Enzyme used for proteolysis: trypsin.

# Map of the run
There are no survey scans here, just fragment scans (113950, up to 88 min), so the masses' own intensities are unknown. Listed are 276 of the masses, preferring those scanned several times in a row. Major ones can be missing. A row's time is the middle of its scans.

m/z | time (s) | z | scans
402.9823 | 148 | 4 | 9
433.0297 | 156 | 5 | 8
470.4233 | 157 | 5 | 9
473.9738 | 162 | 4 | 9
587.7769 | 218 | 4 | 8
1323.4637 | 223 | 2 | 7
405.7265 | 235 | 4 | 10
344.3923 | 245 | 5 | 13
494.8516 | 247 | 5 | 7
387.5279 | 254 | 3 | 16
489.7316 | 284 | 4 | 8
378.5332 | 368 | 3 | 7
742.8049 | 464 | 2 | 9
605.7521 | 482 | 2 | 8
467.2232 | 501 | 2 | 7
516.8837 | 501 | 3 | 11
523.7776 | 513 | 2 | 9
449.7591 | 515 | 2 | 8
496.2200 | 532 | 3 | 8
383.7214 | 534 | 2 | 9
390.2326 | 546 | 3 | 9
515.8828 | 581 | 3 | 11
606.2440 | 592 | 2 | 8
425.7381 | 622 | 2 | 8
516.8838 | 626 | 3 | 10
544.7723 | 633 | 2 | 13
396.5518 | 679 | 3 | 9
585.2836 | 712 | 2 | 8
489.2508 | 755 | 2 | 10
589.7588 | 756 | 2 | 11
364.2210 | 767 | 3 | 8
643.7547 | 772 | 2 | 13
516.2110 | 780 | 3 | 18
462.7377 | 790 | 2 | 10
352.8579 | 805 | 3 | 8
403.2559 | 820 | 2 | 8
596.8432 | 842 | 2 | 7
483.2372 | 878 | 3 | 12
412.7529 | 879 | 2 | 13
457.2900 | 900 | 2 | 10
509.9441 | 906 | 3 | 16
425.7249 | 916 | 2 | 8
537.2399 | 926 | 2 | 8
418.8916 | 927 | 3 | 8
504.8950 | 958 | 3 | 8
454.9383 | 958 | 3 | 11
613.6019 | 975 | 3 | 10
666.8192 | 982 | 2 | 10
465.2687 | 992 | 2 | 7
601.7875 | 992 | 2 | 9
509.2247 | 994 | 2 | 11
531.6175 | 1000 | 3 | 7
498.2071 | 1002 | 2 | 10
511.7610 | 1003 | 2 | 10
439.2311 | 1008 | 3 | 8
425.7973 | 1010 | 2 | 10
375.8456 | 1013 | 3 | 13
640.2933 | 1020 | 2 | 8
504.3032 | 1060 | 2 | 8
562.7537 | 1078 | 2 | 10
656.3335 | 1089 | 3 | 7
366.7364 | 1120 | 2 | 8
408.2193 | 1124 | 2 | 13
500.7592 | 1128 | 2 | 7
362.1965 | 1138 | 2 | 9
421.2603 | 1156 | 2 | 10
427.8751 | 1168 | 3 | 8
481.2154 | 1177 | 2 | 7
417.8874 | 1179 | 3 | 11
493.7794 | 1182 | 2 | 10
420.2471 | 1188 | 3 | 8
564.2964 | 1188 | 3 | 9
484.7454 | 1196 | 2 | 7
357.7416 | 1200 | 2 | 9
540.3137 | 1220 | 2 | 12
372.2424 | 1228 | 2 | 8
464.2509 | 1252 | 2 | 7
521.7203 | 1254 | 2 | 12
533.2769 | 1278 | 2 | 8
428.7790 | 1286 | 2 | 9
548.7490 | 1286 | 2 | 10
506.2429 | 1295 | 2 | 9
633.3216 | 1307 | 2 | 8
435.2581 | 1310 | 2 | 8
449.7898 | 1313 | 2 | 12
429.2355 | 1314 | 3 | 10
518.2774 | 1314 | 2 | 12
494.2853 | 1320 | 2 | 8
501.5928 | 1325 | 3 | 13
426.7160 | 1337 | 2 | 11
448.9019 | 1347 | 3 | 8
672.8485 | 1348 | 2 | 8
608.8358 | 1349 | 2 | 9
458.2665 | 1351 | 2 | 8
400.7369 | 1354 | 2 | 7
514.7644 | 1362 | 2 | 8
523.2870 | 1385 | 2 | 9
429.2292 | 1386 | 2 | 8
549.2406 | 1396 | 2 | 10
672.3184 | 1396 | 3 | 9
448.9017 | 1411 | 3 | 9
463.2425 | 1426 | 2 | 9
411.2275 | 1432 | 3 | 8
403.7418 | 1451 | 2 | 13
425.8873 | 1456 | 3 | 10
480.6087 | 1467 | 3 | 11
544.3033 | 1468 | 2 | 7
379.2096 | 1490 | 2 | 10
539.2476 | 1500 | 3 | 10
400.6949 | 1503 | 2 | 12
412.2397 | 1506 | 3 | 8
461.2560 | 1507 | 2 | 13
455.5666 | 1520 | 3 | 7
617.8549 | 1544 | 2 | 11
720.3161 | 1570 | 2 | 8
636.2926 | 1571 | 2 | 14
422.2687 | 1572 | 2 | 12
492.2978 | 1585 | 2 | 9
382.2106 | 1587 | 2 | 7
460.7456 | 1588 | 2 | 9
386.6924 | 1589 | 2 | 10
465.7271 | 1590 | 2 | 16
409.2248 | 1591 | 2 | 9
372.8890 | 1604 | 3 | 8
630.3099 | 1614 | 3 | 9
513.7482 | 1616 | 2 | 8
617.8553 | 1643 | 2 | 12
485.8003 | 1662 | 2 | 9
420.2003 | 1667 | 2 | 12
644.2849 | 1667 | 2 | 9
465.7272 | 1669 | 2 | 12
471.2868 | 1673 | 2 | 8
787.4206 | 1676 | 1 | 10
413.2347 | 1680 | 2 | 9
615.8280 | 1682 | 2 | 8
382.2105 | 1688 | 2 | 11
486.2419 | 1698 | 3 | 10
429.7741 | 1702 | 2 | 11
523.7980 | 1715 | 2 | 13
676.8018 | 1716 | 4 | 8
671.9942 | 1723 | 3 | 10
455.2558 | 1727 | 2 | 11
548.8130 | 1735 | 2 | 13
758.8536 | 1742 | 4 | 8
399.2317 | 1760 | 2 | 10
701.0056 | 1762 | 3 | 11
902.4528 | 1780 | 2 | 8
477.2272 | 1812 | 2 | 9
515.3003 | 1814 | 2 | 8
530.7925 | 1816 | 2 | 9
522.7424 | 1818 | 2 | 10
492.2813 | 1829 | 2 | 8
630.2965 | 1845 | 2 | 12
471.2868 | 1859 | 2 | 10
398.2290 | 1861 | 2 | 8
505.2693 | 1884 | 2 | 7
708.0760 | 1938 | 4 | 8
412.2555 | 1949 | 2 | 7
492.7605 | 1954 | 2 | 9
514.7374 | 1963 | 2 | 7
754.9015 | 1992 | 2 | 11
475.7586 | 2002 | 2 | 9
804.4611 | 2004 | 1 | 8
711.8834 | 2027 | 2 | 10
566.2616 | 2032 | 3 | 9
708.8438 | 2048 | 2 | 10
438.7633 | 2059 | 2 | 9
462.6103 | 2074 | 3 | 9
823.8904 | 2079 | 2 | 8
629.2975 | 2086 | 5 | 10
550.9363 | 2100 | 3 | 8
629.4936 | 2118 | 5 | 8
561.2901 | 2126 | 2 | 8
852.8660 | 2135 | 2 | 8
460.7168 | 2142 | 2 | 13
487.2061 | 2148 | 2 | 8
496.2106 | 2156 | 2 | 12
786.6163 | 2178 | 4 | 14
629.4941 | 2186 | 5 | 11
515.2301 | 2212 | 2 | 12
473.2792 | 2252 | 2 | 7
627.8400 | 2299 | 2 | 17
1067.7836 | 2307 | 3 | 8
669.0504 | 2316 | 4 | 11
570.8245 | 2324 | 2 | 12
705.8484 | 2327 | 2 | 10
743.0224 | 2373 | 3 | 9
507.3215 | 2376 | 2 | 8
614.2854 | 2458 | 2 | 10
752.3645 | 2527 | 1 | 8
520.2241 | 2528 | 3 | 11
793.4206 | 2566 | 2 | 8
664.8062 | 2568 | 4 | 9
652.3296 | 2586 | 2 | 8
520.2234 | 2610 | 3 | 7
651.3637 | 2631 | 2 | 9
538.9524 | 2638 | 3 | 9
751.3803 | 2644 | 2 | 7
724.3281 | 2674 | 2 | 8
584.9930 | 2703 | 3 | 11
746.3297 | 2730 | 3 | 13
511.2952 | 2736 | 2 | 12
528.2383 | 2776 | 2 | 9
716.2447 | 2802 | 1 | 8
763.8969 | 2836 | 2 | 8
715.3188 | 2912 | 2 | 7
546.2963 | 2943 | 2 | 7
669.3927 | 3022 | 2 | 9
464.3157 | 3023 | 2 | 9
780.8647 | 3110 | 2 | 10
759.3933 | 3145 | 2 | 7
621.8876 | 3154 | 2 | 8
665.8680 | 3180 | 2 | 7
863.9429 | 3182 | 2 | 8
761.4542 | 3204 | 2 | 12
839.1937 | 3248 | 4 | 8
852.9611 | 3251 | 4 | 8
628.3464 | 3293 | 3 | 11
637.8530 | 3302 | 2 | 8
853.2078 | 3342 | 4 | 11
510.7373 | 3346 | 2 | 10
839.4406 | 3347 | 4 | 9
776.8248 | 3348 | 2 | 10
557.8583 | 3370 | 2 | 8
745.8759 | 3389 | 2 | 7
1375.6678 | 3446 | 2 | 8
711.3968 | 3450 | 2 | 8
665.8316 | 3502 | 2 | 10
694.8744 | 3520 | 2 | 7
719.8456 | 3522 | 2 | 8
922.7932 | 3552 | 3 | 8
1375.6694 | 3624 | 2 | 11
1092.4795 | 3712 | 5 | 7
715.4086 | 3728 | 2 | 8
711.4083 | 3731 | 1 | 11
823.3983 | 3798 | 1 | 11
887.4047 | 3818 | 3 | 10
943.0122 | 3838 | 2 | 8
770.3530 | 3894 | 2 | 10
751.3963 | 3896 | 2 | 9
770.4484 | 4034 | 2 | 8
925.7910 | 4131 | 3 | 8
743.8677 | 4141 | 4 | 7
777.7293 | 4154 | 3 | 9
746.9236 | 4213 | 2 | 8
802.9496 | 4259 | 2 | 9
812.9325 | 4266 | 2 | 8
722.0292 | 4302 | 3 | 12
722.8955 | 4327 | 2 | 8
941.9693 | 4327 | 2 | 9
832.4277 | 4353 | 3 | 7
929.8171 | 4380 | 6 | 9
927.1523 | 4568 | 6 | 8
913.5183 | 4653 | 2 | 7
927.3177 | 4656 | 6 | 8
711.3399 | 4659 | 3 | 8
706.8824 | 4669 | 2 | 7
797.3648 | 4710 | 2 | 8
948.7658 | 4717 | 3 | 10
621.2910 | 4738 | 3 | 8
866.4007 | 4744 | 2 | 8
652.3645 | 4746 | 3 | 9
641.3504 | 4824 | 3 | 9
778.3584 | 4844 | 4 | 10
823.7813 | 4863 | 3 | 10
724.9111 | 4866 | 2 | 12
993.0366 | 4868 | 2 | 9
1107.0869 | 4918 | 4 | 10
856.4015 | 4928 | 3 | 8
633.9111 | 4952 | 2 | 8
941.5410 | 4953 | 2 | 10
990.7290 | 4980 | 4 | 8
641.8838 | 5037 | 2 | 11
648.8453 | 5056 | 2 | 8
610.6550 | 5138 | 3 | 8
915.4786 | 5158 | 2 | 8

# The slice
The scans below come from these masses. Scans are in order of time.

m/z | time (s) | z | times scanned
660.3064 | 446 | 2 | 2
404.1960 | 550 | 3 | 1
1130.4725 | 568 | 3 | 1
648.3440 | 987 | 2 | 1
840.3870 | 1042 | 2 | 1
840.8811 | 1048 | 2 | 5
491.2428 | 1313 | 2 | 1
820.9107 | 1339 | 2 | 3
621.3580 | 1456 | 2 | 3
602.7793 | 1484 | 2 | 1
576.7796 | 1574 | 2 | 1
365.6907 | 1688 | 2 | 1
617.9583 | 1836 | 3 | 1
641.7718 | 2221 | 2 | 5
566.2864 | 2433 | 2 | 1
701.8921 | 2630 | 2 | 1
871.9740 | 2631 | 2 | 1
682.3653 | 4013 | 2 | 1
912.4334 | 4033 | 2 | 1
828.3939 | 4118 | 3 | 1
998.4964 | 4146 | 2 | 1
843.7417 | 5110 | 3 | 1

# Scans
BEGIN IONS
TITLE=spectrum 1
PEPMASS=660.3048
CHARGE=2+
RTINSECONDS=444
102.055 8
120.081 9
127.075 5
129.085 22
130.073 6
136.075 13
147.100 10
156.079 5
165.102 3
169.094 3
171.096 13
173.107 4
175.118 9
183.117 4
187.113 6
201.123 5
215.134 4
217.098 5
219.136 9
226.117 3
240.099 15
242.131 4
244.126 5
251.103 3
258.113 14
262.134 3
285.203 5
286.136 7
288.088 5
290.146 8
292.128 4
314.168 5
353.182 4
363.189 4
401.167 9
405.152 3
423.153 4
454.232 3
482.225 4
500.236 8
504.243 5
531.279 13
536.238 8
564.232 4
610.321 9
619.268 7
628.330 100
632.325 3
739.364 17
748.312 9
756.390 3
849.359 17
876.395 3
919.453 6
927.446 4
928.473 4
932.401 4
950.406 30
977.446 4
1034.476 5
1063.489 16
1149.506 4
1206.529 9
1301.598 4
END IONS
Fragment assignments: 363.189 [y3 +SEK], 531.279 [y5 +PA], 628.330 [y6 +P], 756.390 [y7 +Q], 919.453 [y8 +Y], 1034.476 [y9 +D], 1149.506 [y10 +D], 1206.529 [y11 +G], 401.167 [b4], 564.232 [b5 +Y], 610.321 [y6-H2O], 739.364 [y7-NH3], 536.238 [a5], 353.182 [int. PPAS], 482.225 [int. PPASE], 102.055 [immonium E], 136.075 [immonium Y]
Interpretation: LGDDYQPPASEK - 0.90

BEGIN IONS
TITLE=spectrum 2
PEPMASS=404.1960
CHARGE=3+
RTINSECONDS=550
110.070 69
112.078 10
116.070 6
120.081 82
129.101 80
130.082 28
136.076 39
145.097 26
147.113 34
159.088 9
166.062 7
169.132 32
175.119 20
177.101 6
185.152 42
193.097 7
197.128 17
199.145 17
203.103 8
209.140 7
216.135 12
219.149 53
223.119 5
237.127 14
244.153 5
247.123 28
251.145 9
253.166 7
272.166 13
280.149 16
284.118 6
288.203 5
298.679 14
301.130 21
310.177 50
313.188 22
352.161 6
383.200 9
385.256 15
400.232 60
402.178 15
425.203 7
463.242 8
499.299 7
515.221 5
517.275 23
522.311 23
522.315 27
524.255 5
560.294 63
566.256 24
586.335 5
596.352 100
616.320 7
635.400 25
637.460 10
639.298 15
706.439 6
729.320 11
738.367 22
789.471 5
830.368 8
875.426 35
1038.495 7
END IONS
Fragment assignments: 147.113 [y1 +K], 310.177 [y2 +Y], 425.203 [y3 +D], 639.298 [y5 +DV], 738.367 [y6 +V], 875.426 [y7 +H], 1038.495 [y8 +Y], 129.101 [y1-H2O], 145.097 [a2], 352.161 [int. HVD], 402.178 [int. TYH], 110.070 [immonium H], 136.076 [immonium Y]
Interpretation: ATYHVDVDYK - 0.99

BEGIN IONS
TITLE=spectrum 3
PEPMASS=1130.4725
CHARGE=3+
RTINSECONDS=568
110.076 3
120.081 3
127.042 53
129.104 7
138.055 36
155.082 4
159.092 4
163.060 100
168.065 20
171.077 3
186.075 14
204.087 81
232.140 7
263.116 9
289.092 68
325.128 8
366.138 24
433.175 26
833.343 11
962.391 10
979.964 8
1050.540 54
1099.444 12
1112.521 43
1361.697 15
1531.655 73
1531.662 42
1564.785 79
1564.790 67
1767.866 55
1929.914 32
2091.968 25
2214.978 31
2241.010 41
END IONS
Fragment assignments: no assignments
Interpretation: unknown

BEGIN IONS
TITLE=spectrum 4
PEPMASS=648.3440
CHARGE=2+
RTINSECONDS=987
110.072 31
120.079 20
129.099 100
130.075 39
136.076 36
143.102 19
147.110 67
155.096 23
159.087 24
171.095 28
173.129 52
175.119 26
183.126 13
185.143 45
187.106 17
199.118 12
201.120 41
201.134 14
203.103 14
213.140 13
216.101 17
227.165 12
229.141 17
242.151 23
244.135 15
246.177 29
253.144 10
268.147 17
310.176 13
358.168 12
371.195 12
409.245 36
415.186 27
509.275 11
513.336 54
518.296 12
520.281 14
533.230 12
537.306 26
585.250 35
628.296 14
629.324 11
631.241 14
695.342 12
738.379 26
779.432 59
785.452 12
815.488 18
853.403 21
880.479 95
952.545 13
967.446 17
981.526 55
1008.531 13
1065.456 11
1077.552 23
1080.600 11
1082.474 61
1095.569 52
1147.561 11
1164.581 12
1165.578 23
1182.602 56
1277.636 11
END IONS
Fragment assignments: 409.245 [y3 +YVK], 537.306 [y4 +Q], 779.432 [y6 +EL], 880.479 [y7 +T], 981.526 [y8 +T], 1095.569 [y9 +N], 1182.602 [y10 +S], 520.281 [y4-NH3], 1077.552 [y9-H2O], 1164.581 [y10-H2O], 1165.578 [y10-NH3], 628.296 [b6-H2O], 173.129 [a2], 371.195 [int. ELQ], 136.076 [immonium Y]
Interpretation: LSNTTELQYVK - 0.99

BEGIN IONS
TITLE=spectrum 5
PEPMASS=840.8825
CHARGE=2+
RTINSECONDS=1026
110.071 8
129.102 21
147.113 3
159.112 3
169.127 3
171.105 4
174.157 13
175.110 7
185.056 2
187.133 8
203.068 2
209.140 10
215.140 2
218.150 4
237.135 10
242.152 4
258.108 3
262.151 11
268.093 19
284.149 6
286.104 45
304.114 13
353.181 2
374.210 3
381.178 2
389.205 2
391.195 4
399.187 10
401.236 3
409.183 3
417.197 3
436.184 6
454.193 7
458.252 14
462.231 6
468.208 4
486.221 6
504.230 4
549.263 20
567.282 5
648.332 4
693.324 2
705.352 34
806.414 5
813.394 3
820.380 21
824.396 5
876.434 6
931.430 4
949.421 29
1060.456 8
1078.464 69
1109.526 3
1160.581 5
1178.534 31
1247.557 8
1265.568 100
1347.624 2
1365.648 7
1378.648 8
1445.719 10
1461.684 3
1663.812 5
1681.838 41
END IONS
Fragment assignments: 262.151 [y2 +SR], 391.195 [y3 +E], 462.231 [y4 +A], 549.263 [y5 +S], 648.332 [y6 +V], 705.352 [y7 +G], 820.380 [y8 +N(+0.98)], 949.421 [y9 +E], 1078.464 [y10 +E], 203.068 [b2 +DS], 304.114 [b3 +T], 417.197 [b4 +I], 504.230 [b5 +S], 1060.456 [y10-H2O], 185.056 [b2-H2O], 286.104 [b3-H2O], 399.187 [b4-H2O], 486.221 [b5-H2O], 389.205 [a4], 215.140 [int. TI]
Interpretation: DSTISVEEN(+0.98)GVSAESR - 0.99

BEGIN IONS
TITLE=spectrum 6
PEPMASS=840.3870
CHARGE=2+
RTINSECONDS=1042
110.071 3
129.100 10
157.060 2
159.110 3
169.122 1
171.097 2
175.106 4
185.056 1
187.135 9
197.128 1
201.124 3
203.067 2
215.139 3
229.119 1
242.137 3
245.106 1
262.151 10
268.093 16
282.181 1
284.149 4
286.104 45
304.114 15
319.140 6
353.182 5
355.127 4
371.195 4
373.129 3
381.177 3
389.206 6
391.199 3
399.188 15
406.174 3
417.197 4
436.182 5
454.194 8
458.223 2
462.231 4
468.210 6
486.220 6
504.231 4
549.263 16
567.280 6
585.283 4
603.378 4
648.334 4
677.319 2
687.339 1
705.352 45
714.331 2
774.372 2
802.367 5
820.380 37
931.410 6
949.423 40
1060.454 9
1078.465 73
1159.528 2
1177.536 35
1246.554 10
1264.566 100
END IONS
Compared with scan 5, this peptide measures about 0.99 Da lighter. The peaks in common include scan 5's b3, b4, b5, y2, y4, y5, y6 and y7.
Fragment assignments: 262.151 [y2 +SR], 462.231 [y4 +AE], 549.263 [y5 +S], 648.334 [y6 +V], 705.352 [y7 +G], 203.067 [b2 +DS], 304.114 [b3 +T], 417.197 [b4 +I], 504.231 [b5 +S], 687.339 [y7-H2O], 802.367 [y8-NH3], 931.410 [y9-NH3], 1060.454 [y10-NH3], 1159.528 [y11-NH3], 1246.554 [y12-NH3], 185.056 [b2-H2O], 286.104 [b3-H2O], 399.188 [b4-H2O], 486.220 [b5-H2O], 585.283 [b6-H2O], 714.331 [b7-H2O], 389.206 [a4]
Interpretation: DSTISVEENGVSAESR - 0.99

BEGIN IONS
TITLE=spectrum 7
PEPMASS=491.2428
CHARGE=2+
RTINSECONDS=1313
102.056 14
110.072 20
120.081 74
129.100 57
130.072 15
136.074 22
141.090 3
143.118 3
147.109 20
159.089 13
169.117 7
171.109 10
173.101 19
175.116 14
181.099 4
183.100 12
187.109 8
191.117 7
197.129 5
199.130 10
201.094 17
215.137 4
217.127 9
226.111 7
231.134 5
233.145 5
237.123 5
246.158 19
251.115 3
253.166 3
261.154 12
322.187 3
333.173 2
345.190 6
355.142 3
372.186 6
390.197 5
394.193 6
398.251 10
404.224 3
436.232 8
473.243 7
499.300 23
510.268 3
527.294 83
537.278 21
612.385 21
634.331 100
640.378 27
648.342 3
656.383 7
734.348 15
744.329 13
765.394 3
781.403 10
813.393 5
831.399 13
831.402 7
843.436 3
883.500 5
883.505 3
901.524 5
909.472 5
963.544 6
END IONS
Fragment assignments: 175.116 [y1 +R], 322.187 [y2 +F], 436.232 [y3 +N], 537.278 [y4 +T], 634.331 [y5 +P], 781.403 [y6 +F], 102.056 [a1], 120.081 [immonium F]
Interpretation: EAFPTNFR - 0.99

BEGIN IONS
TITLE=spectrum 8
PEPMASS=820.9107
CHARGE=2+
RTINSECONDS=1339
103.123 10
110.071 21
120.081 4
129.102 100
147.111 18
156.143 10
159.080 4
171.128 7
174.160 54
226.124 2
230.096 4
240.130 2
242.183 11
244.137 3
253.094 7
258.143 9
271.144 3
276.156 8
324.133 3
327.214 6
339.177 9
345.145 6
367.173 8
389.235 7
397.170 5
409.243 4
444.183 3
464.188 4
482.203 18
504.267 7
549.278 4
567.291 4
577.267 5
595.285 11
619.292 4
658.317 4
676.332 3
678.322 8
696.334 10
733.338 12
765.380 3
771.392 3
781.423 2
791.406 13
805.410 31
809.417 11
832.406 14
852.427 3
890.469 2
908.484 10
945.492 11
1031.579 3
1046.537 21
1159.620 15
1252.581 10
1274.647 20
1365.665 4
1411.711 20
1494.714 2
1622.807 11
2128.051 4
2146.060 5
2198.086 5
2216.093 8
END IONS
Fragment assignments: 147.111 [y1 +K], 276.156 [y2 +E], 389.235 [y3 +L], 504.267 [y4 +D], 619.292 [y5 +D], 733.338 [y6 +N], 832.406 [y7 +V], 945.492 [y8 +I], 1046.537 [y9 +T], 1159.620 [y10 +L], 1274.647 [y11 +D], 1411.711 [y12 +H], 367.173 [b4], 482.203 [b5 +D], 595.285 [b6 +L], 696.334 [b7 +T], 809.417 [b8 +I], 908.484 [b9 +V], 1252.581 [b12 +NDD], 1365.665 [b13 +L], 1494.714 [b14 +E], 129.102 [y1-H2O], 258.143 [y2-H2O], 464.188 [b5-H2O], 577.267 [b6-H2O], 678.322 [b7-H2O], 791.406 [b8-H2O], 890.469 [b9-H2O], 339.177 [a4], 567.291 [a6], 781.423 [a8], 253.094 [int. HD], 324.133 [int. AHD], 110.071 [immonium H]
Interpretation: TGAHDLTIVNDDLEK - 0.99

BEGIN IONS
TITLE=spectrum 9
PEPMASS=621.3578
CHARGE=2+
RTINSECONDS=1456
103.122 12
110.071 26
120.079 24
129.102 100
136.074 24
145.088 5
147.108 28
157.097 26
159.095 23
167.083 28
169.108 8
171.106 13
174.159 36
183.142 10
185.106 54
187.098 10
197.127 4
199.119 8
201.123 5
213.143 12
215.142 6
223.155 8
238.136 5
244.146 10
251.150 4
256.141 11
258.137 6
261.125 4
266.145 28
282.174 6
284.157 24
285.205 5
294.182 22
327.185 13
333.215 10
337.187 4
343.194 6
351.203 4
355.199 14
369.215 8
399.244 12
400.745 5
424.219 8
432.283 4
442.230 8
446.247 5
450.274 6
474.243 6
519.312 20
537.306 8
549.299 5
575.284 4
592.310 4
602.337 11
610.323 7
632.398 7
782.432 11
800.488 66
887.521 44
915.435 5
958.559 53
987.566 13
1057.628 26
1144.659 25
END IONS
Fragment assignments: 333.215 [y3 +SVK], 432.283 [y4 +V], 519.312 [y5 +S], 632.398 [y6 +I], 800.488 [y8 +PA], 400.745 [y8++], 887.521 [y9 +S], 958.559 [y10 +A], 1057.628 [y11 +V], 1144.659 [y12 +S], 355.199 [b4], 442.230 [b5 +S], 610.323 [b7 +PA], 129.102 [y1-H2O], 167.083 [b2-H2O], 337.187 [b4-H2O], 424.219 [b5-H2O], 592.310 [b7-H2O], 157.097 [a2], 201.123 [int. IS], 369.215 [int. SPAI]
Interpretation: PSVASPAISVSVK - 0.99

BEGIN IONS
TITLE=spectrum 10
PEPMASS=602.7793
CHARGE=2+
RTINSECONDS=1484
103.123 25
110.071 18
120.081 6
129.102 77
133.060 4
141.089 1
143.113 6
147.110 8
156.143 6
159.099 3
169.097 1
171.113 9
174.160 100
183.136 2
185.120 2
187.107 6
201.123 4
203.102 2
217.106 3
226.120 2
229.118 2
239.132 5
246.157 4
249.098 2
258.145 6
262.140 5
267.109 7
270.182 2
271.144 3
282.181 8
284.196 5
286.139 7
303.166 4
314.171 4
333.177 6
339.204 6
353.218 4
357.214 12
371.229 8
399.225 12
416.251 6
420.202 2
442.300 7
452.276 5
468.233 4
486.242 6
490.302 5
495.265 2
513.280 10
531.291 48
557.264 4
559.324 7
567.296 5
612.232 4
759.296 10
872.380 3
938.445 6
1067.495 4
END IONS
Fragment assignments: 262.140 [y2 +DK], 333.177 [y3 +A], 938.445 [y8], 1067.495 [y9 +E], 267.109 [b2 +HE], 612.232 [b5 +TDE], 759.296 [b6 +F], 872.380 [b7 +I], 129.102 [y1-H2O], 249.098 [b2-H2O], 110.071 [immonium H], 120.081 [immonium F]
Interpretation: HETDEFIADK - 0.90

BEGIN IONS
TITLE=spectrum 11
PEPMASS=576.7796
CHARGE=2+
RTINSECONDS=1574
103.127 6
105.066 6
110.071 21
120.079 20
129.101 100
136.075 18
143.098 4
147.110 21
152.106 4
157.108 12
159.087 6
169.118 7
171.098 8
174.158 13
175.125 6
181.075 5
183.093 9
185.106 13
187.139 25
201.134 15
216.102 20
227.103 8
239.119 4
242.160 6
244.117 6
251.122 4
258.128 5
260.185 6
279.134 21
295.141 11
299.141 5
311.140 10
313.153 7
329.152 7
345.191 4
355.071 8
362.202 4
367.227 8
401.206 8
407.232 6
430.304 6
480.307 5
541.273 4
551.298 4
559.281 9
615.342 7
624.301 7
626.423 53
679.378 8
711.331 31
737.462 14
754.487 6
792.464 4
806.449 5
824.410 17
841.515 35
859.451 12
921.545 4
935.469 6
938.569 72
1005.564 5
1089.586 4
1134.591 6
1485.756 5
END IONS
Fragment assignments: 147.110 [y1 +K], 362.202 [y3 +QS], 624.301 [y5 +FD], 711.331 [y6 +S], 824.410 [y7 +I], 329.152 [b3 +(+42.01)-ASQ], 129.101 [y1-H2O], 311.140 [b3-H2O], 120.079 [immonium F]
Interpretation: (+42.01)-ASQISFDQSK - 0.90

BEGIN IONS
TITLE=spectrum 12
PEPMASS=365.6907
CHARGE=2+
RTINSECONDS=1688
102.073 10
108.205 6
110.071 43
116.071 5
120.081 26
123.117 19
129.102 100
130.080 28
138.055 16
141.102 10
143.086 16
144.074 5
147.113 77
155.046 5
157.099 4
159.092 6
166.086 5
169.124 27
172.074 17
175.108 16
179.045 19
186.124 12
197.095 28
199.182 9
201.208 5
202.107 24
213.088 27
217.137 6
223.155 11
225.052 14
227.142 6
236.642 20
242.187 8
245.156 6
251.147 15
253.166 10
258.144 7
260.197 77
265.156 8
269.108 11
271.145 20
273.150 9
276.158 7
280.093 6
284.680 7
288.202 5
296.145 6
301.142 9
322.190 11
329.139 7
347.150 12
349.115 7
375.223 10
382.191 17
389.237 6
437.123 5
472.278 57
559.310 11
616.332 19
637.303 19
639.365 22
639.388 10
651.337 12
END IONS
Fragment assignments: 147.113 [y1 +K], 260.197 [y2 +I], 375.223 [y3 +D], 472.278 [y4 +P], 236.642 [y4++], 559.310 [y5 +S], 616.332 [y6 +G], 172.074 [b2 +NG], 129.102 [y1-H2O], 242.187 [y2-H2O], 155.046 [b2-NH3]
Interpretation: NGSPDIK - 0.99

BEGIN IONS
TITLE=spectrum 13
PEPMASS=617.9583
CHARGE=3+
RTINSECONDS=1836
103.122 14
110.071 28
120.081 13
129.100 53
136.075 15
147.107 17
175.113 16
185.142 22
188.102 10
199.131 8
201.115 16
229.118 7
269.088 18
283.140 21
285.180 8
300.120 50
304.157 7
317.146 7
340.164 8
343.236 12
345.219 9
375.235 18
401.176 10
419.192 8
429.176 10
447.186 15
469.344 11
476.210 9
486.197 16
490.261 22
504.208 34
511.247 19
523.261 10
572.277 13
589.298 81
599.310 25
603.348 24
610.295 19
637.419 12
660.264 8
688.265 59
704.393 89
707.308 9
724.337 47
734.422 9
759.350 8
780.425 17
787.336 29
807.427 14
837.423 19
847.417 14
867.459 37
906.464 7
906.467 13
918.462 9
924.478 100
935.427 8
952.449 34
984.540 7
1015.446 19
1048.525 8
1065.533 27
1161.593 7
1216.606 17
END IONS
Fragment assignments: 523.261 [y4], 610.295 [y5 +S], 724.337 [y6 +N], 837.423 [y7 +I], 952.449 [y8 +D], 1065.533 [y9 +L], 572.277 [y15+++], 688.265 [b6], 787.336 [b7 +V], 1015.446 [b9 +LD], 707.308 [y6-NH3], 935.427 [y8-NH3], 110.071 [immonium H], 120.081 [immonium F], 136.075 [immonium Y]
Interpretation: HYSDNAVLDINSSNFR - 0.90

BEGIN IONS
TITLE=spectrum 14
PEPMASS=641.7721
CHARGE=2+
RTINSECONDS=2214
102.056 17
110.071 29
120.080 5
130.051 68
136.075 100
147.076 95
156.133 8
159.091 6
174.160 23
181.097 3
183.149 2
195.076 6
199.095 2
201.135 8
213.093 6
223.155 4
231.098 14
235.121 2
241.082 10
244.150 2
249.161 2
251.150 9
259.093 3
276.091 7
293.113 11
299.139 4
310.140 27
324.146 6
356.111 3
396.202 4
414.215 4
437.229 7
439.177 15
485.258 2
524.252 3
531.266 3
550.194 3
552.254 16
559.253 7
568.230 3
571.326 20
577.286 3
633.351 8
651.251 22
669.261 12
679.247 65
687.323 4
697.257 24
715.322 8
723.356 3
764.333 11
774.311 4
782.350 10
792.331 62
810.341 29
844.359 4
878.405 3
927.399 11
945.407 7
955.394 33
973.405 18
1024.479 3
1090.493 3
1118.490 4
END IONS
Fragment assignments: 147.076 [y1 +Q], 310.140 [y2 +Y], 259.093 [b2 +EE], 697.257 [b5 +DWH], 810.341 [b6 +L], 973.405 [b7 +Y], 130.051 [y1-NH3], 293.113 [y2-NH3], 241.082 [b2-H2O], 356.111 [b3-H2O], 679.247 [b5-H2O], 792.331 [b6-H2O], 955.394 [b7-H2O], 102.056 [a1], 231.098 [a2], 669.261 [a5], 782.350 [a6], 945.407 [a7], 223.155 [int. HL-CO], 251.150 [int. HL], 324.146 [int. WH], 414.215 [int. HLY], 437.229 [int. WHL], 552.254 [int. DWHL], 110.071 [immonium H], 136.075 [immonium Y], 159.091 [immonium W]
Interpretation: EEDWHLYYQ - 0.50; EEDWHIYYQ - 0.50
Leucine and isoleucine cannot be told apart here.

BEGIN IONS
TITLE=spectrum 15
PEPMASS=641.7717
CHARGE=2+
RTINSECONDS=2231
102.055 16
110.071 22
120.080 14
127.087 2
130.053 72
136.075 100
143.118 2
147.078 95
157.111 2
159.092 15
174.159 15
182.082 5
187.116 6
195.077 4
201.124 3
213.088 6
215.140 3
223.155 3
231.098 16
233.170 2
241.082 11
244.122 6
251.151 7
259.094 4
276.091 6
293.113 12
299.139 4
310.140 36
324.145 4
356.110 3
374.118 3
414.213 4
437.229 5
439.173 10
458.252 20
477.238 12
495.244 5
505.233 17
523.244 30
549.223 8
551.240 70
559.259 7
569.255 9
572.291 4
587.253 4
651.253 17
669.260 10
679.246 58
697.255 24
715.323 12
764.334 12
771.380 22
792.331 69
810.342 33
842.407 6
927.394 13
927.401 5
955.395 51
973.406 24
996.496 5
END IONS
Fragment assignments: 147.078 [y1 +Q], 310.140 [y2 +Y], 259.094 [b2 +EE], 374.118 [b3 +D], 697.255 [b5 +WH], 810.342 [b6 +L], 973.406 [b7 +Y], 293.113 [y2-NH3], 569.255 [y4-NH3], 241.082 [b2-H2O], 356.110 [b3-H2O], 679.246 [b5-H2O], 792.331 [b6-H2O], 955.395 [b7-H2O], 102.055 [a1], 231.098 [a2], 669.260 [a5], 223.155 [int. HL-CO], 251.151 [int. HL], 324.145 [int. WH], 414.213 [int. HLY], 437.229 [int. WHL], 439.173 [int. DWH], 110.071 [immonium H], 136.075 [immonium Y], 159.092 [immonium W]
Interpretation: EEDWHLYYQ - 0.50; EEDWHIYYQ - 0.50
Leucine and isoleucine cannot be told apart here.

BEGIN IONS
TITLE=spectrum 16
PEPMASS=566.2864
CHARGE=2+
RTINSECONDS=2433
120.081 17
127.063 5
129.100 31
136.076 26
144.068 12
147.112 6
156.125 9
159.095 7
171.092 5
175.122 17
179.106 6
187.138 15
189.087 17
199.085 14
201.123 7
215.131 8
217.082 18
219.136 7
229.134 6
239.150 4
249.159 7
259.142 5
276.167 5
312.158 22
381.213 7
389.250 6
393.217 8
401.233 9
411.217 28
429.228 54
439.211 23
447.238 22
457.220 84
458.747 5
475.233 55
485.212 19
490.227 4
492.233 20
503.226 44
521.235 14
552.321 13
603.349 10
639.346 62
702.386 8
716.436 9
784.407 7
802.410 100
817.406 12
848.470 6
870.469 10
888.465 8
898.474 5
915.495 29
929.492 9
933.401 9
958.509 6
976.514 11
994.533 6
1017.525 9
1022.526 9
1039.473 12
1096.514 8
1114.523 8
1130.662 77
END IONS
Fragment assignments: 276.167 [y2 +TR], 389.250 [y3 +I], 639.346 [y5 +SY], 802.410 [y6 +Y], 915.495 [y7 +L], 217.082 [b2 +DT], 259.142 [y2-NH3], 784.407 [y6-H2O], 898.474 [y7-NH3], 312.158 [b3-H2O], 189.087 [a2], 136.076 [immonium Y]
Interpretation: DTLYSYITR - 0.99

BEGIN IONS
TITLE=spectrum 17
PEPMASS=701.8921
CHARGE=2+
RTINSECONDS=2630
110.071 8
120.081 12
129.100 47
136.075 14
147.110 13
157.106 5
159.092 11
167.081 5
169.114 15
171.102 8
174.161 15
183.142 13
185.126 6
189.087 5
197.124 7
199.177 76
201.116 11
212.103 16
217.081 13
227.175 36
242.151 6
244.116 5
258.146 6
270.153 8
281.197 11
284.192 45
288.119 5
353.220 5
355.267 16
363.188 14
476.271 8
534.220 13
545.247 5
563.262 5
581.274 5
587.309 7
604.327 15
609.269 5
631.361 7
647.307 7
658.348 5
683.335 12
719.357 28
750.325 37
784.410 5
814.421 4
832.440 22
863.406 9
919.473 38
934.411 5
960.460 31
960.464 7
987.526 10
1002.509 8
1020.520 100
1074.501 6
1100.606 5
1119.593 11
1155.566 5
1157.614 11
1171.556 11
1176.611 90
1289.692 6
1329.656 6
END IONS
Fragment assignments: 363.188 [y3 +SEK], 476.271 [y4 +L], 604.327 [y5 +Q], 719.357 [y6 +D], 832.440 [y7 +I], 919.473 [y8 +S], 1020.520 [y9 +T], 1119.593 [y10 +V], 1176.611 [y11 +G], 1289.692 [y12 +L], 227.175 [b2 +LL], 258.146 [y2-H2O], 587.309 [y5-NH3], 1002.509 [y9-H2O], 189.087 [int. TS], 217.081 [int. SE], 242.151 [int. QL]
Interpretation: LLGVTSIDQLSEK - 0.99

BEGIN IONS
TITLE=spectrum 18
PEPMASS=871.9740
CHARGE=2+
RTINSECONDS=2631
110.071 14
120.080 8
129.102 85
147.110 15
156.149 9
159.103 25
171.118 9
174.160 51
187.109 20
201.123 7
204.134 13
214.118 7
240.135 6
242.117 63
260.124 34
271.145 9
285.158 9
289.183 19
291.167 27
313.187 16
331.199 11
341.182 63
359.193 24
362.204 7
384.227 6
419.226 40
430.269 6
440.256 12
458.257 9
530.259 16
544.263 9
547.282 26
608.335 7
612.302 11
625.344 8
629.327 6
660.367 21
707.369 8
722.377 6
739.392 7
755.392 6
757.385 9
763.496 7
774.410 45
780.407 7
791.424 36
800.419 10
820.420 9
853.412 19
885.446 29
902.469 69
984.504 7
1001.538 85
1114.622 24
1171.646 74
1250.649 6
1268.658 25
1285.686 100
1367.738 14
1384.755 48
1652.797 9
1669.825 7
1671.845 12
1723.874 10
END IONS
Fragment assignments: 204.134 [y2 +GK], 291.167 [y3 +S], 362.204 [y4 +A], 419.226 [y5 +G], 547.282 [y6 +Q], 660.367 [y7 +L], 774.410 [y8 +N], 902.469 [y9 +Q], 1001.538 [y10 +V], 1114.622 [y11 +L], 1171.646 [y12 +G], 1285.686 [y13 +N], 1384.755 [y14 +V], 260.124 [b3 +TAS], 359.193 [b4 +V], 458.257 [b5 +V], 629.327 [b7 +NG], 129.102 [y1-H2O], 187.109 [y2-NH3], 530.259 [y6-NH3], 757.385 [y8-NH3], 885.446 [y9-NH3], 984.504 [y10-NH3], 1268.658 [y13-NH3], 1367.738 [y14-NH3], 341.182 [b4-H2O], 612.302 [b7-NH3], 331.199 [a4], 430.269 [a5], 214.118 [int. VN], 285.158 [int. NGL], 313.187 [int. VVN], 384.227 [int. VNGL]
Interpretation: TASVVNGLVQNLQGASGK - 0.99

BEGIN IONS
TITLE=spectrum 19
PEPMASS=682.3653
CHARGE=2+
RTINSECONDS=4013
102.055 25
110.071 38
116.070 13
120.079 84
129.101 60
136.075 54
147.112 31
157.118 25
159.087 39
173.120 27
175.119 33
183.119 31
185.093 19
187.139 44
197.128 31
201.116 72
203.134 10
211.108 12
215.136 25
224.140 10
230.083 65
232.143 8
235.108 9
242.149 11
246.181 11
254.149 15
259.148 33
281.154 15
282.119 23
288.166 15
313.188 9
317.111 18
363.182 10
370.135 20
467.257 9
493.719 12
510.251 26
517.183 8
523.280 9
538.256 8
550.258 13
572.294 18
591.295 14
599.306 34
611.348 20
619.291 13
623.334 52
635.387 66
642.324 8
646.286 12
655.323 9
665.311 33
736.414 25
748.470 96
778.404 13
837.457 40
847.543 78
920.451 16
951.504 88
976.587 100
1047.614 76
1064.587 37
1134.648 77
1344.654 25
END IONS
Fragment assignments: 175.119 [y1 +R], 635.387 [y5], 748.470 [y6 +I], 847.543 [y7 +V], 976.587 [y8 +E], 1047.614 [y9 +A], 1134.648 [y10 +S], 317.111 [b3 +NDS], 517.183 [b5 +AE], 370.135 [b4-H2O], 102.055 [immonium E], 120.079 [immonium F]
Interpretation: NDSAEVISFLLR - 0.99

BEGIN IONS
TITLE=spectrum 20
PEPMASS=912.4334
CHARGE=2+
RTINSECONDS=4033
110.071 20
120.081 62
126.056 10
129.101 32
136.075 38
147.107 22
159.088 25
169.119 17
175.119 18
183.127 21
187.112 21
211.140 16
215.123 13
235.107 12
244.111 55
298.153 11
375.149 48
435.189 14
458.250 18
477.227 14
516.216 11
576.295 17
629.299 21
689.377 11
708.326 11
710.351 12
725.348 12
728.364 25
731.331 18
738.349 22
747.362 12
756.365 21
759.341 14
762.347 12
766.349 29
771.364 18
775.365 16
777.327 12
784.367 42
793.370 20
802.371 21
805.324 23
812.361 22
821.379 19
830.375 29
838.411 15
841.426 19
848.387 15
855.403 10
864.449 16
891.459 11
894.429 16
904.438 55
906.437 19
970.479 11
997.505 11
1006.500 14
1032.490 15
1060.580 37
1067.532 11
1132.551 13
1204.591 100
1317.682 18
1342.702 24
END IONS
Fragment assignments: 477.227 [y4], 576.295 [y5 +V], 689.377 [y6 +L], 891.459 [y8 +MA], 1006.500 [y9 +D], 1204.591 [y11 +PT], 1317.682 [y12 +L], 244.111 [b2 +GW], 375.149 [b3 +M], 129.101 [y1-H2O], 516.216 [int. PTDMA], 629.299 [int. PTDMAL]
Interpretation: GWMMLPTDMALVQDSK isolated at M+1 - 0.99

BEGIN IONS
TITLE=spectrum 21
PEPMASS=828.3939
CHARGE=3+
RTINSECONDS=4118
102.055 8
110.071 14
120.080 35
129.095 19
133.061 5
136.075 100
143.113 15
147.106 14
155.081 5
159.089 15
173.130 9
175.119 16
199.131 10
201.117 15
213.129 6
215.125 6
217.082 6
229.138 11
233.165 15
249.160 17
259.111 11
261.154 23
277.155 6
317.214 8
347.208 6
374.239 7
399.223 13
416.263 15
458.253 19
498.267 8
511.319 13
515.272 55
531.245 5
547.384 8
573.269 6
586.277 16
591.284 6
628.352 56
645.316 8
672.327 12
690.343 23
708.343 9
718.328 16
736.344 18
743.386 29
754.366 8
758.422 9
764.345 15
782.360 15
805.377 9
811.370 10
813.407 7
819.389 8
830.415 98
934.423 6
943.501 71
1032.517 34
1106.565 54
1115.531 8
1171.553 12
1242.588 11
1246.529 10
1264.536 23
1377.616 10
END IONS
Fragment assignments: 175.119 [y1 +R], 458.253 [y3 +PW], 515.272 [y4 +G], 628.352 [y5 +I], 743.386 [y6 +D], 830.415 [y7 +S], 943.501 [y8 +L], 1106.565 [y9 +Y], 591.284 [b6], 690.343 [b7 +V], 805.377 [b8 +D], 934.423 [b9 +E], 1264.536 [b13], 1377.616 [b14 +L], 573.269 [b6-H2O], 672.327 [b7-H2O], 1246.529 [b13-H2O], 155.081 [int. GP], 217.082 [int. SE], 249.160 [int. LY-CO], 277.155 [int. LY], 102.055 [immonium E], 120.080 [immonium F], 136.075 [immonium Y], 159.089 [immonium W]
Interpretation: FGGLSEVDESEGGLYLSDIGPWR - 0.99

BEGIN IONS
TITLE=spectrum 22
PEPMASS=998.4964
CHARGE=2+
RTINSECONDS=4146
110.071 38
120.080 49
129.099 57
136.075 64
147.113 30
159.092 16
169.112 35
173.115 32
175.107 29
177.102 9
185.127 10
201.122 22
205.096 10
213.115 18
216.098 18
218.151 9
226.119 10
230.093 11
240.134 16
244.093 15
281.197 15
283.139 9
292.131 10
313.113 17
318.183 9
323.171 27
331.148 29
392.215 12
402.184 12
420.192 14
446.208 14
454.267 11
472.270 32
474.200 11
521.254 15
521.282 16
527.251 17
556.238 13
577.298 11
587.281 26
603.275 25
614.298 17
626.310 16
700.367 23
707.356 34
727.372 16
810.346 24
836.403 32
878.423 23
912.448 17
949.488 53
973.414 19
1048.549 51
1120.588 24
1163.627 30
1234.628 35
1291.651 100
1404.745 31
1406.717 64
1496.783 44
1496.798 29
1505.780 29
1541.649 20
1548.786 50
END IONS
Fragment assignments: 147.113 [y1 +K], 392.215 [y4 +SGT], 521.254 [y5 +E], 707.356 [y7 +SV], 836.403 [y8 +E], 949.488 [y9 +L], 1048.549 [y10 +V], 1234.628 [y11 +W], 1291.651 [y12 +G], 1404.745 [y13 +L], 1548.786 [y15 +GS], 244.093 [b3-H2O], 159.092 [immonium W]
Interpretation: SSSSVGSLGWVLESVESGTK - 0.99

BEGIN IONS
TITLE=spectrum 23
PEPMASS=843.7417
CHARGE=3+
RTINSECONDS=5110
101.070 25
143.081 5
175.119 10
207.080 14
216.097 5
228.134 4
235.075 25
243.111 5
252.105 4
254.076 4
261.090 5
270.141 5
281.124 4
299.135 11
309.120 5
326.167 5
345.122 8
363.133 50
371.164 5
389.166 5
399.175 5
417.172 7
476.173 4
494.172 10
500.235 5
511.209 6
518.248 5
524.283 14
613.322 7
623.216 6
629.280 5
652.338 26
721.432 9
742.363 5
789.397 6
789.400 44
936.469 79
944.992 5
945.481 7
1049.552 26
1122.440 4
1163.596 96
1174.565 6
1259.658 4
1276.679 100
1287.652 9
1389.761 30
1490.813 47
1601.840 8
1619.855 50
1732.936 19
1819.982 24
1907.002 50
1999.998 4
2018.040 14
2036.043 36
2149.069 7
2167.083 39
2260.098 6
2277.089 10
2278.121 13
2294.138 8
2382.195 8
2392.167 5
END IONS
Fragment assignments: 175.119 [y1 +R], 524.283 [y4 +YSV], 652.338 [y5 +Q], 789.400 [y6 +H], 936.469 [y7 +F], 1049.552 [y8 +I], 1163.596 [y9 +N], 1276.679 [y10 +I], 1389.761 [y11 +I], 1490.813 [y12 +T], 1619.855 [y13 +E], 1732.936 [y14 +I], 1819.982 [y15 +S], 1907.002 [y16 +S], 2036.043 [y17 +E], 2167.083 [y18 +M], 2382.195 [y20 +SQ], 235.075 [b2 +M(+15.99)S], 363.133 [b3 +Q], 494.172 [b4 +M], 623.216 [b5 +E], 1259.658 [y10-NH3], 1601.840 [y13-H2O], 944.992 [y16-H2O++], 2018.040 [y17-H2O], 2149.069 [y18-H2O], 2278.121 [y19-NH3], 299.135 [b3-CH4SO], 345.122 [b3-H2O], 1122.440 [b10-H2O], 207.080 [a2], 216.097 [int. SQ], 228.134 [int. IN], 261.090 [int. ME], 101.070 [immonium Q]
Interpretation: M(+15.99)SQMESSIETIINIFHQYSVR - 0.99

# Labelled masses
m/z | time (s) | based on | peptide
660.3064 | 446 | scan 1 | LGDDYQPPASEK
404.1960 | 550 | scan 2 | ATYHVDVDYK
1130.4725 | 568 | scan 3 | no label
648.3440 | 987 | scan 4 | LSNTTELQYVK
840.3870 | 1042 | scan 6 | DSTISVEENGVSAESR
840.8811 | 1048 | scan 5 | DSTISVEEN(+0.98)GVSAESR
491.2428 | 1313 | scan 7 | EAFPTNFR
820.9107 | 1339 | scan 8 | TGAHDLTIVNDDLEK
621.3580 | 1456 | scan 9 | PSVASPAISVSVK
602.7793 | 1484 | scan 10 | HETDEFIADK
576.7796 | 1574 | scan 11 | (+42.01)-ASQISFDQSK
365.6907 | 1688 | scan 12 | NGSPDIK
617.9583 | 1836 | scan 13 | HYSDNAVLDINSSNFR
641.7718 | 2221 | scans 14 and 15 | EEDWHLYYQ (I or L uncertain)
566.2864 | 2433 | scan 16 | DTLYSYITR
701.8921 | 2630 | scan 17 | LLGVTSIDQLSEK
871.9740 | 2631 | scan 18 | TASVVNGLVQNLQGASGK
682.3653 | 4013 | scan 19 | NDSAEVISFLLR
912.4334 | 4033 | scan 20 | GWMMLPTDMALVQDSK isolated at M+1
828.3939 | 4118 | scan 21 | FGGLSEVDESEGGLYLSDIGPWR
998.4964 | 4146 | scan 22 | SSSSVGSLGWVLESVESGTK
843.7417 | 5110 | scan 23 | M(+15.99)SQMESSIETIINIFHQYSVR